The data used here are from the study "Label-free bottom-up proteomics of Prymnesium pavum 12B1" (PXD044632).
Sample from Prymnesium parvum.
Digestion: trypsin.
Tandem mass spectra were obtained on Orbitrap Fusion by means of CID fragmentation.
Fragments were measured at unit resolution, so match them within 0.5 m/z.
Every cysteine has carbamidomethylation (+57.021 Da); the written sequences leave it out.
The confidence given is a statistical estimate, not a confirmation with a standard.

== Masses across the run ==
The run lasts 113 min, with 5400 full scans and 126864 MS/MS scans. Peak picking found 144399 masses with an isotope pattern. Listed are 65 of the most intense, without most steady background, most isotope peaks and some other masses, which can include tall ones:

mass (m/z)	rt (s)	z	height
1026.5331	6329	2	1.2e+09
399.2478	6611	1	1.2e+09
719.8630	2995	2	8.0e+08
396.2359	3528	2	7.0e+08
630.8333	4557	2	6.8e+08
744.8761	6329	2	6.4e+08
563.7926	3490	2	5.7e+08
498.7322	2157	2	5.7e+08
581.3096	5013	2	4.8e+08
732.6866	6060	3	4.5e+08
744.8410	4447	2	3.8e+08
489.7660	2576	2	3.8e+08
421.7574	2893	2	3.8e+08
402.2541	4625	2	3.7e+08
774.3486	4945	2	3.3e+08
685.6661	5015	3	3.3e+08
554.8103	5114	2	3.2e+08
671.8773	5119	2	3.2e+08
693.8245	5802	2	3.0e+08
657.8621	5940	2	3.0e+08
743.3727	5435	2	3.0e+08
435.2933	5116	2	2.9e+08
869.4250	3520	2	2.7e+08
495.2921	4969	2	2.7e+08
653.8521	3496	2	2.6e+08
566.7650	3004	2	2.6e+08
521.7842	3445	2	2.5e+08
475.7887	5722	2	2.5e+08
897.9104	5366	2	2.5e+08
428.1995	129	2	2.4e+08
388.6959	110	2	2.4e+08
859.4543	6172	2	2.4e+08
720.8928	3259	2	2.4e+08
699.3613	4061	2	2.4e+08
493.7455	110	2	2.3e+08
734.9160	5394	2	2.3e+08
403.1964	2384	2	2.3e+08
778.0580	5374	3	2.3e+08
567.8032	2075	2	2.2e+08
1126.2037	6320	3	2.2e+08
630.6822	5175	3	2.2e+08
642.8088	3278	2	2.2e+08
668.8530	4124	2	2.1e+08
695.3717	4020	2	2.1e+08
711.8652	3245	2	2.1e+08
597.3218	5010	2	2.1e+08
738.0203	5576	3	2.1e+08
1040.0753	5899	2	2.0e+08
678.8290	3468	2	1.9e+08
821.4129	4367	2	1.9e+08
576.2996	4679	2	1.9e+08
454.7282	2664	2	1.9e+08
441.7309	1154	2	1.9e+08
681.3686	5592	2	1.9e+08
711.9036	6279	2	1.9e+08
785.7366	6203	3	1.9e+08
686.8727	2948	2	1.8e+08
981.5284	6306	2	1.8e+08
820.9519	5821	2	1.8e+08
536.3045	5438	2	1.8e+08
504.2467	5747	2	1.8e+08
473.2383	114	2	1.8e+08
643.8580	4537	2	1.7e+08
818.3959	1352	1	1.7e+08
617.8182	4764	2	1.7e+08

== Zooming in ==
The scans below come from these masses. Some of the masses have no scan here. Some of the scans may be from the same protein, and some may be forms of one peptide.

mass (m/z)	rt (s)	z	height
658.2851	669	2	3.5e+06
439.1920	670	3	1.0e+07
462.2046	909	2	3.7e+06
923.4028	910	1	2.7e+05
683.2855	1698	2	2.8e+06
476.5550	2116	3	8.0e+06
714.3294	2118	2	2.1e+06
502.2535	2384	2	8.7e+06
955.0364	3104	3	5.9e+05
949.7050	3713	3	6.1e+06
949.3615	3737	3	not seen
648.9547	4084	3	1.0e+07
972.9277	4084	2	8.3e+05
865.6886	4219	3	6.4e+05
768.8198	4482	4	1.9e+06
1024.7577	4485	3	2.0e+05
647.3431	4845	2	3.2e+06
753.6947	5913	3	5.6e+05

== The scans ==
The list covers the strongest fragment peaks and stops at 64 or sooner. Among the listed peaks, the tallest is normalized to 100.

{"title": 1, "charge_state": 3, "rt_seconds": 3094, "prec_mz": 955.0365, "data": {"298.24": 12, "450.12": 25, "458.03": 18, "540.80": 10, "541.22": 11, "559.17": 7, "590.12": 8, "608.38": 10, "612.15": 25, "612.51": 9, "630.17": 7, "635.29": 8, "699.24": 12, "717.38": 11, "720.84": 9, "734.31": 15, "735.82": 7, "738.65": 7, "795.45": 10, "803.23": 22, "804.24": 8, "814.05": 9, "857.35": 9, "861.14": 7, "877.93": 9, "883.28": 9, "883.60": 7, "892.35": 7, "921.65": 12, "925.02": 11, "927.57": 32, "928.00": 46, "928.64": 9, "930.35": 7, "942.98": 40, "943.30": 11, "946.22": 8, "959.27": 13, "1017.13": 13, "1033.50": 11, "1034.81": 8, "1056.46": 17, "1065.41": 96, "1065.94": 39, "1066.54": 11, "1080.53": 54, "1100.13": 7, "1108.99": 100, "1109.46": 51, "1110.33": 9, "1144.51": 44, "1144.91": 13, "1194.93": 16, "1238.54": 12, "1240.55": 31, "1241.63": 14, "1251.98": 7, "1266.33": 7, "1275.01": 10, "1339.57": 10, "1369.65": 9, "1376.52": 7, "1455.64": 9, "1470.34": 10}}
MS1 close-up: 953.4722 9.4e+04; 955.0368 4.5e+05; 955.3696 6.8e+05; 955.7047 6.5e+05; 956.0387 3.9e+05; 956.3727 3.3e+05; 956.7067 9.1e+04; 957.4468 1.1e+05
Interpretation: QGECTASPDYM[Oxidation]HTECPTSCGLCSAK - 99%
Source protein: ShKT domain-containing protein (AB1Y20_010548, A0AB34IRD8)
Annotated peaks: y6 635.29, y7 795.45, y10 1080.53, y10^2 540.80, y11 1240.55, y12 1369.65, y13^2 735.82, y15^2 877.93, y16^2 959.27, y17^2 1017.13, y18^2 1065.41, y19^2 1108.99, y20^2 1144.51, y21^2 1194.93, y22^2 1275.01, y23^2 1339.57, b7 734.31, b10 1109.46, b15^2 892.35, b18^2 1034.81, y18-H2O^2 1056.46, y19-H2O^2 1100.13, b5-NH3 559.17, b6-NH3 630.17, b11-H2O 1238.54, b12-NH3 1376.52, b10+i 1110.33, y11+i 1241.63

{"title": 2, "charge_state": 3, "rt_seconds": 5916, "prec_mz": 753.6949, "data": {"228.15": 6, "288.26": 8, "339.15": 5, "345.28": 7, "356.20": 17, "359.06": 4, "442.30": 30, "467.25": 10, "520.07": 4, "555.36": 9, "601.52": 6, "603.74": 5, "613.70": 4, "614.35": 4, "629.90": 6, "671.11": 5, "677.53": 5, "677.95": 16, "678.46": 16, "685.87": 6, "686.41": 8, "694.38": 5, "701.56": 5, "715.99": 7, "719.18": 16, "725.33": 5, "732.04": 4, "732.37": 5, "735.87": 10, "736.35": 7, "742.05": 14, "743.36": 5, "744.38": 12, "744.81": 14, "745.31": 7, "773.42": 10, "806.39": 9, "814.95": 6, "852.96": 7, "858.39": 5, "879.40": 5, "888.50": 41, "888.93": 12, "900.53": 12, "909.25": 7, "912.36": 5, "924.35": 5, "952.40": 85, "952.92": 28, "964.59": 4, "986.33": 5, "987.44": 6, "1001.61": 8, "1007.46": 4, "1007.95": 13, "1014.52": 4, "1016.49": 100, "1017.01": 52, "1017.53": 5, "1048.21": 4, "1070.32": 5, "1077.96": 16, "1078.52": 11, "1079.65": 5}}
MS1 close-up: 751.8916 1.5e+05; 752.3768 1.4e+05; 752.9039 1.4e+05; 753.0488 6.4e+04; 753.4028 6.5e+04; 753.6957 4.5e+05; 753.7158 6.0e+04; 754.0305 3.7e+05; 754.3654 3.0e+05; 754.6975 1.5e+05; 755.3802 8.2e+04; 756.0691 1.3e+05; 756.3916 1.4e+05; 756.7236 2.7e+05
Interpretation: NLQGAFEEGFMTKPEYELR - 90%
Source protein: SHOCT domain-containing protein (AB1Y20_003696, A0AB34J5J0)
Annotated peaks: y2 288.26, y6 806.39, y11^2 685.87, y13^2 814.95, y14^2 888.50, y16^2 952.40, y17^2 1016.49, b2 228.15, b3 356.20, b3-NH3 339.15, b5-NH3 467.25, b6-NH3 614.35, b7-NH3 743.36, y17-NH3^2 or y17-H2O^2 1007.95

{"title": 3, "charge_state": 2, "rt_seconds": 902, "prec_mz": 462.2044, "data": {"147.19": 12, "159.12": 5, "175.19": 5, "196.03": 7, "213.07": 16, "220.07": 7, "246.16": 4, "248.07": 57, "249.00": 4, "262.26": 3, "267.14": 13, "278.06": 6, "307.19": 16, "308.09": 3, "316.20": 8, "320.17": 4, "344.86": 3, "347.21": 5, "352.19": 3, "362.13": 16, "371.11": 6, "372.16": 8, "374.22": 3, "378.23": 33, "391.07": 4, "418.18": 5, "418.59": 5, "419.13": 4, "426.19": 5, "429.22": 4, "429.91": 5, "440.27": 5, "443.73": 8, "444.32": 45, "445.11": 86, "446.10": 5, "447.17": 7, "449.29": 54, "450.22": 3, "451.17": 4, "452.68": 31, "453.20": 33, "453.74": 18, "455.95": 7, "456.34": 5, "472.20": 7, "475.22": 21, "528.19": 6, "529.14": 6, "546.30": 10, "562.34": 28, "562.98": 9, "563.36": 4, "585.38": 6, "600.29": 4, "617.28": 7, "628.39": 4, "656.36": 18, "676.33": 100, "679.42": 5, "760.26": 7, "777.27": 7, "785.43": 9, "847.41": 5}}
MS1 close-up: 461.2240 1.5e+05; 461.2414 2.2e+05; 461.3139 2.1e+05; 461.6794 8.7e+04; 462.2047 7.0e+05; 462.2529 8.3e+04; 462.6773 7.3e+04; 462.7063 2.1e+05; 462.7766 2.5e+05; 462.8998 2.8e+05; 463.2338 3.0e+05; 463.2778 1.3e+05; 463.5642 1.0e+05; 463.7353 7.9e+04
Interpretation: SCNLAACK - 99%
Source protein: ShKT domain-containing protein (AB1Y20_010548, A0AB34IRD8)
Annotated peaks: y1 147.19, y2 307.19, y3 378.23, y4 449.29, y5 562.34, y6 676.33, b2 248.07, b3 362.13, b4 475.22, b5 546.30, b6 617.28, b7 777.27, b5-H2O 528.19, b6-NH3 600.29, b7-NH3 760.26, a2 220.07, precursor-H2O^2 453.20, y4+i 450.22

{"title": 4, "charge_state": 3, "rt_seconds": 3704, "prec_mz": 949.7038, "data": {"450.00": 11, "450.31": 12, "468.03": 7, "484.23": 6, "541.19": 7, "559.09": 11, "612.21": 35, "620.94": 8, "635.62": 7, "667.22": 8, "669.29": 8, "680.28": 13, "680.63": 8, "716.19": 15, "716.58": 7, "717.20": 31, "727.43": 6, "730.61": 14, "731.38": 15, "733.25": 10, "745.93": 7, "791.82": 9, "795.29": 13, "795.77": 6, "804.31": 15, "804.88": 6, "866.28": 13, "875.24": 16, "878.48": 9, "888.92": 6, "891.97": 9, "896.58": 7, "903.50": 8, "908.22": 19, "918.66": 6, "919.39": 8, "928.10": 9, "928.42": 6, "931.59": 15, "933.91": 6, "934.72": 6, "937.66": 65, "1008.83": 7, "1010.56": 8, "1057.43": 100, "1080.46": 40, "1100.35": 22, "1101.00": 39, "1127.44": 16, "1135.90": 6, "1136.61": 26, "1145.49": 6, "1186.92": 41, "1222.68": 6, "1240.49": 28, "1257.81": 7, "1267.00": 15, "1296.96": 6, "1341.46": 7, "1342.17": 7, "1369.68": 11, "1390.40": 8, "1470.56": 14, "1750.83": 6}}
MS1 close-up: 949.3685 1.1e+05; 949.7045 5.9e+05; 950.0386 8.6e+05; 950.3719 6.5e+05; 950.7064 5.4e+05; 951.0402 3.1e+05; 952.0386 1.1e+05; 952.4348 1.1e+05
Relative to scan 1, the neutral mass is about 16.00 Da lighter. The peaks in common include that scan's y7, y10 and y12. Shifted by that mass, divided by the ion's charge: that scan's y17^2 to 1008.83, y18^2 to 1057.43, y19^2 to 1101.00, y20^2 to 1136.61, y21^2 to 1186.92.
Interpretation: QGECTASPDYMHTECPTSCGLCSAK - 99%
Source protein: ShKT domain-containing protein (AB1Y20_010548, A0AB34IRD8)
Annotated peaks: y7 795.29, y10 1080.46, y12 1369.68, y13 1470.56, y17^2 1008.83, y18^2 1057.43, y19^2 1101.00, y20^2 1136.61, y21^2 1186.92, y21^3 791.82, y22^2 1267.00, b5-NH3 559.09, b7-H2O 716.19, b7-NH3 717.20, b9-H2O 928.42, b12-H2O^2 680.28, b15-H2O^2 875.24, b24-H2O^2 1342.17, b14^2 or y14^2 804.31, y11 or b11 1240.49

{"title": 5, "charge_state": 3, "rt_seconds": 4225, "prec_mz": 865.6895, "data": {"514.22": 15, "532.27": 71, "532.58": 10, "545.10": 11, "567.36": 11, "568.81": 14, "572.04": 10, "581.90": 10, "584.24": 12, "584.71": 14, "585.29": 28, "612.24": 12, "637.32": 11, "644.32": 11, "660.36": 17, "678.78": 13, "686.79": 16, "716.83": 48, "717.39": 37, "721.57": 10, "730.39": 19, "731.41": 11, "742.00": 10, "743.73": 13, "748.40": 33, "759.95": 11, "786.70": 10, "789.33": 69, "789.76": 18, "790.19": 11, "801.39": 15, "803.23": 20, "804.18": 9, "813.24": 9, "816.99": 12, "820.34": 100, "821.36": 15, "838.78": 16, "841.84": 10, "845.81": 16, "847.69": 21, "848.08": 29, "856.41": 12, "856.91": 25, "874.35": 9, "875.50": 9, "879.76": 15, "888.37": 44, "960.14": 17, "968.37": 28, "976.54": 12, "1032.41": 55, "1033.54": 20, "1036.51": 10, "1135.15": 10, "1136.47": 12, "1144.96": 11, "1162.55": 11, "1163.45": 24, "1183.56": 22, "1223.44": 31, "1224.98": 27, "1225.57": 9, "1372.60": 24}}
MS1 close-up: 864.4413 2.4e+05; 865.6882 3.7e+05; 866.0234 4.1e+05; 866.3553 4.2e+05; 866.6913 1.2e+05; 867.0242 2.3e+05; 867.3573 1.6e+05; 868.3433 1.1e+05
Interpretation: DNPGFM[Oxidation]NLHCAVSCGVCQPQCK - 99%
Source protein: ShKT domain-containing protein (AB1Y20_010548, A0AB34IRD8)
Annotated peaks: y4 532.27, y5 660.36, y6 820.34, y8 976.54, y9 1136.47, y9^2 568.81, y10 1223.44, y10^2 612.24, y14^2 845.81, y19^2 1135.15, y20^2 1183.56, y20^3 789.33, b11^2 637.32, b12 1372.60, b12^2 686.79, b13^2 730.39, b15^2 838.78, b16^2 888.37, b17^2 968.37, b18^2 1032.41, b20^2 1144.96, b21^2 1224.98, b5-NH3 or y4-H2O 514.22, y6+i 821.36

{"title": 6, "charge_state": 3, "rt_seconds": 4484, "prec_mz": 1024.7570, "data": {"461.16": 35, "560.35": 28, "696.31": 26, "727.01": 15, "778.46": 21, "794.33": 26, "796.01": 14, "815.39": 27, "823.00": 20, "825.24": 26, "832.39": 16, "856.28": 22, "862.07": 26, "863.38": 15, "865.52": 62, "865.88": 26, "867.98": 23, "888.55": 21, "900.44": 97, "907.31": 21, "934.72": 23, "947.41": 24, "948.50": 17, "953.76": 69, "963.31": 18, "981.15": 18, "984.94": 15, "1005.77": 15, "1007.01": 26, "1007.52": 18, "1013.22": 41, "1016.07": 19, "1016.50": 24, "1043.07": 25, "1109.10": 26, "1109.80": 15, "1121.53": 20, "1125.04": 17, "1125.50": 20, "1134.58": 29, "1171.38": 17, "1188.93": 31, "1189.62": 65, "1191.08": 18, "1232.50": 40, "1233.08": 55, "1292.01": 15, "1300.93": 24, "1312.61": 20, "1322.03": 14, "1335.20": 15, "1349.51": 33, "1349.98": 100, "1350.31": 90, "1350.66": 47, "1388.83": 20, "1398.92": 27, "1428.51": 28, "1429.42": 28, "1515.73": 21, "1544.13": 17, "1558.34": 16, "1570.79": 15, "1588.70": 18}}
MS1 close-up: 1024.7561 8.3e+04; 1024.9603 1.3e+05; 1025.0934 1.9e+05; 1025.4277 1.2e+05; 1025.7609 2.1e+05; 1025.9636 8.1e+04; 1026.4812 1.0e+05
Interpretation: TLCPHSCGVCSIICSDRDESCSSWAK - 99%
Source protein: ShKT domain-containing protein (AB1Y20_010548, A0AB34IRD8)
Annotated peaks: y7 825.24, y13^2 794.33, y15^2 907.31, y19^2 1109.10, y20^2 1188.93, y21^2 1232.50, y22^2 1300.93, y22^3 867.98, y23^2 1349.98, y23^3 900.44, y24^3 953.76, b6 696.31, b7 856.28, b23^2 1335.20, b24^2 1428.51, y5-H2O 560.35, b22^2 or y22-H2O^2 1292.01

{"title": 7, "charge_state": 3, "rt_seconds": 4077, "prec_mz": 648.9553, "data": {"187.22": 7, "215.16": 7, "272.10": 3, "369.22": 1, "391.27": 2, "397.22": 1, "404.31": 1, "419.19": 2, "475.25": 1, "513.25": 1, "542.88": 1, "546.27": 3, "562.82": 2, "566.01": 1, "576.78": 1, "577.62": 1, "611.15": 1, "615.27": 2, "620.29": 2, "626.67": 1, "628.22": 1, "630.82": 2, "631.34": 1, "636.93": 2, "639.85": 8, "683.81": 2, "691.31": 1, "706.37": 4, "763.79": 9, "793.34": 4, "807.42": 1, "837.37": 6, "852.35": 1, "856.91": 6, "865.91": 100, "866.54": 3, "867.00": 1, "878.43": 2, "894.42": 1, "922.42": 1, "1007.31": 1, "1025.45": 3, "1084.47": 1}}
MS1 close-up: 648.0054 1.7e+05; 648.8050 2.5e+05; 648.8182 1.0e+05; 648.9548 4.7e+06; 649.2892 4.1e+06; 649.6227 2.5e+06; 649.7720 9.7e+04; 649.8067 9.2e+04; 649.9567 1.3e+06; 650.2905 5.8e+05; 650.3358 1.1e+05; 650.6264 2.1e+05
Interpretation: TLGFCNDKDTSCAAWAK - 99%
Source protein: ShKT domain-containing protein (AB1Y20_010548, A0AB34IRD8)
Annotated peaks: y5 546.27, y6 706.37, y7 793.34, y8 894.42, y13^2 763.79, y14^2 837.37, y15^2 865.91, y16^3 615.27, b2 215.16, b3 272.10, y15-H2O^2 856.91, a2 187.22

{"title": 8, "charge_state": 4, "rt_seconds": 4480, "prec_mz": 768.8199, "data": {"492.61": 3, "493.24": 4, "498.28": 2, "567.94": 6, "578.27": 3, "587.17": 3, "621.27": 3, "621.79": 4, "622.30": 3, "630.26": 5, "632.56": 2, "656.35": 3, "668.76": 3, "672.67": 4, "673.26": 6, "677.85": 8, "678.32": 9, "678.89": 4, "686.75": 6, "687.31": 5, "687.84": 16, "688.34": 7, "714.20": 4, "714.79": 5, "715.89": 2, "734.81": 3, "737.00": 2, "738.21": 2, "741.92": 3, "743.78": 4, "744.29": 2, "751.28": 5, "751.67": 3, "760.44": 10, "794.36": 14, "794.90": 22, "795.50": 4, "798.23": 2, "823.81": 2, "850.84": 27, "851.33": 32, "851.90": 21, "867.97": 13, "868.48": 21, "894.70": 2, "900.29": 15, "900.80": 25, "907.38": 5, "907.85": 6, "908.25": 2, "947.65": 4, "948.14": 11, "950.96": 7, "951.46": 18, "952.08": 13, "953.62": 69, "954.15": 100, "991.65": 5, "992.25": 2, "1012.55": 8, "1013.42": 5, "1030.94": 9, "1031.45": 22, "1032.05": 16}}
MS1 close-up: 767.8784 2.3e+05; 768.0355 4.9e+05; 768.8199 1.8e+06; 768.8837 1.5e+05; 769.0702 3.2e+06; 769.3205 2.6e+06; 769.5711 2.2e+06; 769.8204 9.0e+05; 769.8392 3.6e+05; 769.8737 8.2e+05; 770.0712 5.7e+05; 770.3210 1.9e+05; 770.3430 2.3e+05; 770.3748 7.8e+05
The same neutral mass as scan 6, in a different charge state and at about the same time. Recurring here: scan 6's y13^2, y22^3, y23^3 and y24^3.
Interpretation: TLCPHSCGVCSIICSDRDESCSSWAK - 99%
Source protein: ShKT domain-containing protein (AB1Y20_010548, A0AB34IRD8)
Annotated peaks: y5 578.27, y8 954.15, y13^2 794.36, y14^2 851.33, y17^2 1030.94, y17^3 687.84, y22^3 867.97, y23^3 900.29, y24^3 953.62, b9 1012.55, b6-H2O 678.32, b9+i 1013.42

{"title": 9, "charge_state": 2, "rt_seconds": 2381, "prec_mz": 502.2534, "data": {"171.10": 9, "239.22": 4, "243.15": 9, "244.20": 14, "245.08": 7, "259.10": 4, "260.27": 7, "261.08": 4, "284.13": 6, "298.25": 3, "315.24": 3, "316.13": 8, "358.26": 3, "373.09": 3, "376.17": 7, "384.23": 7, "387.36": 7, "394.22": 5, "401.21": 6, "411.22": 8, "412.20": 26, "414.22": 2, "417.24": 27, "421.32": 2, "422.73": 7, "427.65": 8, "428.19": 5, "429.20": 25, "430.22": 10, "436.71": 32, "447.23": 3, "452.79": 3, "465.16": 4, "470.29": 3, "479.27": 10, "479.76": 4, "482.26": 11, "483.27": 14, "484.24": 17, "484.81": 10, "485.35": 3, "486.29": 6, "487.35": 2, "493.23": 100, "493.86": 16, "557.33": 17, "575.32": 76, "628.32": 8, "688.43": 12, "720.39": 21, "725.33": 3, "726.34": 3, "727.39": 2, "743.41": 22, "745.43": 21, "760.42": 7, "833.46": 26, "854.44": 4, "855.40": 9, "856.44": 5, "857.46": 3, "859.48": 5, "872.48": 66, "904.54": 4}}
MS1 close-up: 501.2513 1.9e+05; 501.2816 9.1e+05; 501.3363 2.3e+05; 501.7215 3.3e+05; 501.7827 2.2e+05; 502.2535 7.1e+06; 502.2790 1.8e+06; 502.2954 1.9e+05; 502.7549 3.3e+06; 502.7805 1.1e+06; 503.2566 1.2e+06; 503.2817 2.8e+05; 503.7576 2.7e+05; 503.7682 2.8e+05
Interpretation: SGNGLAKDEL - 99%
Source protein: ShKT domain-containing protein (AB1Y20_010548, A0AB34IRD8)
Annotated peaks: y3 376.17, y5 575.32, y6 688.43, y7 745.43, y8 859.48, b3 259.10, b4 316.13, b5 429.20, b7 628.32, b8 743.41, b9 872.48, b9^2 436.71, y2-H2O 243.15, y3-H2O 358.26, y4-H2O 486.29, y5-H2O 557.33, b4-H2O 298.25, b5-H2O 411.22, b5-NH3 412.20, b6-H2O 482.26, b6-NH3 483.27, b8-H2O 725.33, b9-H2O 854.44, b9-NH3 855.40, a5 401.21, precursor-H2O^2 493.23, b5+i 430.22, b9-NH3+i 856.44

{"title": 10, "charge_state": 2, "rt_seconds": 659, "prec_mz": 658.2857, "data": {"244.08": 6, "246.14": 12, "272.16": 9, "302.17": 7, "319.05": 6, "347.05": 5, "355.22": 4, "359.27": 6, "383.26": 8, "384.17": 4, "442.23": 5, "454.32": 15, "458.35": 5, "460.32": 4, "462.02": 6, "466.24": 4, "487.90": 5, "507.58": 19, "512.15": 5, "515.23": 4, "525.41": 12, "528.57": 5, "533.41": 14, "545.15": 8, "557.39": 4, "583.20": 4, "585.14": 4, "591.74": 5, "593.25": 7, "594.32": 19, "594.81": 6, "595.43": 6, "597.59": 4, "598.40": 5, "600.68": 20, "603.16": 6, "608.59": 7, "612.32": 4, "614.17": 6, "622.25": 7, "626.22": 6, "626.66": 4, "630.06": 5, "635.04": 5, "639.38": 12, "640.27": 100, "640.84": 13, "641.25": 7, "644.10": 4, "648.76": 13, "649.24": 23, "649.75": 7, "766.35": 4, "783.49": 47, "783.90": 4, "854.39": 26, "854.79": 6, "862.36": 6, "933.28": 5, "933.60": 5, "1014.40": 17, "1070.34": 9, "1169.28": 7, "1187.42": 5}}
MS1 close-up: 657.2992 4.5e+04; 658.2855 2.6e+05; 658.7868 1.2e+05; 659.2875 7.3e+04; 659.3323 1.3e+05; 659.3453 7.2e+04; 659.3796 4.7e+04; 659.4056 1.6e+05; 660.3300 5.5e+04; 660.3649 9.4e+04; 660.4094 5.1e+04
Interpretation: DGECAGSNAAHVK - 99%
Source protein: ShKT domain-containing protein (AB1Y20_010548, A0AB34IRD8)
Annotated peaks: y2 246.14, y3 383.26, y4 454.32, y5 525.41, y6 639.38, y8 783.49, y9 854.39, y10 1014.40, y12^2 600.68, b3 302.17, b4 462.02, b5 533.41, b9 862.36, b10 933.28, b11 1070.34, y8-NH3 766.35, b5-H2O 515.23

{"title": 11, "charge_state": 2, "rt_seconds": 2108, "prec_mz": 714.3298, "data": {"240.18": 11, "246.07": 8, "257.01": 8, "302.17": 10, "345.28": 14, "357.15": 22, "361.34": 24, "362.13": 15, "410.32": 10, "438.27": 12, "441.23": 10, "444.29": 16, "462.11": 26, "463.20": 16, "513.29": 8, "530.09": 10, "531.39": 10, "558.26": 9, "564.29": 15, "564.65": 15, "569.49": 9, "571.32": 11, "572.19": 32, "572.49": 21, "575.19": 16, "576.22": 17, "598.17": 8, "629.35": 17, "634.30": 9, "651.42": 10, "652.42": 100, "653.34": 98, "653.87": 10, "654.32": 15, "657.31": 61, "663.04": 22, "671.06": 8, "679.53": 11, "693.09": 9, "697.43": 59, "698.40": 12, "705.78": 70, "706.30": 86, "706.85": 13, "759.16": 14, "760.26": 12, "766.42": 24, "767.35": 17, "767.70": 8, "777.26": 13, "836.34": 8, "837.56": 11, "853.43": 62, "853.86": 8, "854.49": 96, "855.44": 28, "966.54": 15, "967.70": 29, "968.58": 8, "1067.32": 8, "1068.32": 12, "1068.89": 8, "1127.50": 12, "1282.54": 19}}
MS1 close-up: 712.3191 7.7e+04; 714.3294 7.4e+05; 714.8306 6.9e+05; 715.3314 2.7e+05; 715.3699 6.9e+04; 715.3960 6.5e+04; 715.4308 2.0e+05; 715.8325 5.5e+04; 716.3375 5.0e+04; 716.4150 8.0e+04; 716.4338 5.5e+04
Interpretation: DGECISNPGHTLK - 99%
Source protein: ShKT domain-containing protein (AB1Y20_010548, A0AB34IRD8)
Annotated peaks: y3 361.34, y6 652.42, y7 766.42, y8 853.43, y9 966.54, y12^2 657.31, b3 302.17, b4 462.11, b5 575.19, b10 1067.32, b7-NH3 759.16, precursor-H2O^2 705.78, precursor-NH3^2 706.30

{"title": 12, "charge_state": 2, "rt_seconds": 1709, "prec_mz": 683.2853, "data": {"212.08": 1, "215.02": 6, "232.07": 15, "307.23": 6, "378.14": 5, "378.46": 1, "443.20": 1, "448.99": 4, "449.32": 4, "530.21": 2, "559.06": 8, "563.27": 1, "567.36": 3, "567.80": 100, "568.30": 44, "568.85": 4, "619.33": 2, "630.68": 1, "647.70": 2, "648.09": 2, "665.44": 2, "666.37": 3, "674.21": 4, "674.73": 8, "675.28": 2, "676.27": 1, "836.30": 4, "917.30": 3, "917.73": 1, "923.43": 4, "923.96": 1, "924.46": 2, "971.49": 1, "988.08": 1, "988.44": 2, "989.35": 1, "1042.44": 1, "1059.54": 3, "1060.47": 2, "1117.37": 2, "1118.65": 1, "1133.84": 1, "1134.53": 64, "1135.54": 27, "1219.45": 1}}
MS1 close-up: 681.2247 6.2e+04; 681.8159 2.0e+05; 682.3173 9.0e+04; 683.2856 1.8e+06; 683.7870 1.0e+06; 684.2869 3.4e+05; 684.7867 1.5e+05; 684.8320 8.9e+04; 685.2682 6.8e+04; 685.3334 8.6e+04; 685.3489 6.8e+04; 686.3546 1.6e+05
Relative to scan 3, this peptide measures about 442.16 Da heavier. Shared peaks include scan 3's y2, y3 and y4. Moved by the same mass: that scan's b4 to 917.30 (b8 here), b5 to 988.44 (b9 here), b6 to 1059.54 (b10 here).
Interpretation: ACPNSCNLAACK - 99%
Source protein: ShKT domain-containing protein (AB1Y20_010548, A0AB34IRD8)
Annotated peaks: y2 307.23, y3 378.14, y4 448.99, y7 836.30, y8 923.43, y10 1134.53, y10^2 567.80, b2 232.07, b5 530.21, b8 917.30, b9 988.44, b10 1059.54, y10-NH3 1117.37, y10-H2O^2 559.06, b2-NH3 215.02, precursor-H2O^2 674.21, b9+i 989.35, b10+i 1060.47, y10+i 1135.54

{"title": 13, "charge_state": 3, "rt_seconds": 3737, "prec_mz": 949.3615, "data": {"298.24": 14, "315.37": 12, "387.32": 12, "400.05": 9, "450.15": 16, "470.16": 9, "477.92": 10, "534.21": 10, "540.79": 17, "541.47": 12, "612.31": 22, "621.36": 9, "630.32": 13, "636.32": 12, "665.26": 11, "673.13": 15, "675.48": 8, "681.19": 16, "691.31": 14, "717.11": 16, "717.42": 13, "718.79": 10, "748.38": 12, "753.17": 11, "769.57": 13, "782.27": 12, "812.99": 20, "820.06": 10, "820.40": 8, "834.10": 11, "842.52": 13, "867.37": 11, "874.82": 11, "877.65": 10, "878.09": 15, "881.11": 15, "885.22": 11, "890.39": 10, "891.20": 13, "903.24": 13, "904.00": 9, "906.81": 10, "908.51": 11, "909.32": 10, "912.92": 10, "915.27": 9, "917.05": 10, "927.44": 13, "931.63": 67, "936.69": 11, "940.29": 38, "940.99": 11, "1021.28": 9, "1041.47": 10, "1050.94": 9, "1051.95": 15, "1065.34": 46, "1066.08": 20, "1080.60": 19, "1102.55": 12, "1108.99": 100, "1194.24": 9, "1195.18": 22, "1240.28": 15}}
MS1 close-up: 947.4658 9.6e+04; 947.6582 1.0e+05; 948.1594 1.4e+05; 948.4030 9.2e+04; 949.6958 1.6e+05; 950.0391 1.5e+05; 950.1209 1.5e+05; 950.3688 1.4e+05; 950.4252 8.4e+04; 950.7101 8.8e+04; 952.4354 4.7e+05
Against scan 1, the neutral mass is about 17.03 Da lighter. Recurring here: that scan's y10, y15^2, y18^2, y19^2 and y21^2. Moved by the same mass: that scan's b7 to 717.42.
Interpretation: [Gln->pyro-Glu]-QGECTASPDYM[Oxidation]HTECPTSCGLCSAK - 90%
Source protein: ShKT domain-containing protein (AB1Y20_010548, A0AB34IRD8)
Annotated peaks: y10 1080.60, y15^2 878.09, y18^2 1065.34, y19^2 1108.99, y21^2 1195.18, b3 298.24, b6 630.32, b7 717.42, b6-H2O 612.31

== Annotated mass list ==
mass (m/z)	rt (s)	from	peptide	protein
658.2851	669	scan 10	DGECAGSNAAHVK	ShKT domain-containing protein (A0AB34IRD8)
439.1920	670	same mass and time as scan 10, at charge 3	DGECAGSNAAHVK	ShKT domain-containing protein (A0AB34IRD8)
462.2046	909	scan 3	SCNLAACK	ShKT domain-containing protein (A0AB34IRD8)
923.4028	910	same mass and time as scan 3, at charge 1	SCNLAACK	ShKT domain-containing protein (A0AB34IRD8)
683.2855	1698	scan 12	ACPNSCNLAACK	ShKT domain-containing protein (A0AB34IRD8)
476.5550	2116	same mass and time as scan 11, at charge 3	DGECISNPGHTLK	ShKT domain-containing protein (A0AB34IRD8)
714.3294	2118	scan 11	DGECISNPGHTLK	ShKT domain-containing protein (A0AB34IRD8)
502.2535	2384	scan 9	SGNGLAKDEL	ShKT domain-containing protein (A0AB34IRD8)
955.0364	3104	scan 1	QGECTASPDYM[Oxidation]HTECPTSCGLCSAK	ShKT domain-containing protein (A0AB34IRD8)
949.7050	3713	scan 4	QGECTASPDYMHTECPTSCGLCSAK	ShKT domain-containing protein (A0AB34IRD8)
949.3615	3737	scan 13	[Gln->pyro-Glu]-QGECTASPDYM[Oxidation]HTECPTSCGLCSAK	ShKT domain-containing protein (A0AB34IRD8)
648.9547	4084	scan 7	TLGFCNDKDTSCAAWAK	ShKT domain-containing protein (A0AB34IRD8)
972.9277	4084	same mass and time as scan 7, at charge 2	TLGFCNDKDTSCAAWAK	ShKT domain-containing protein (A0AB34IRD8)
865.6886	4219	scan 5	DNPGFM[Oxidation]NLHCAVSCGVCQPQCK	ShKT domain-containing protein (A0AB34IRD8)
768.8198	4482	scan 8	TLCPHSCGVCSIICSDRDESCSSWAK	ShKT domain-containing protein (A0AB34IRD8)
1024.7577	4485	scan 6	TLCPHSCGVCSIICSDRDESCSSWAK	ShKT domain-containing protein (A0AB34IRD8)
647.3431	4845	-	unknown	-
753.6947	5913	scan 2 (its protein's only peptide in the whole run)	NLQGAFEEGFMTKPEYELR	SHOCT domain-containing protein (A0AB34J5J0) (rests on one peptide)

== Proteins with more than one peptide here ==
- Scans 1, 3, 4, 5, 6, 7, 8, 9, 10, 11, 12 and 13: 9 peptides of ShKT domain-containing protein (AB1Y20_010548, A0AB34IRD8). These scans cover residues 20-100, 119-140, 152-176 and 262-271 of its 271 residues.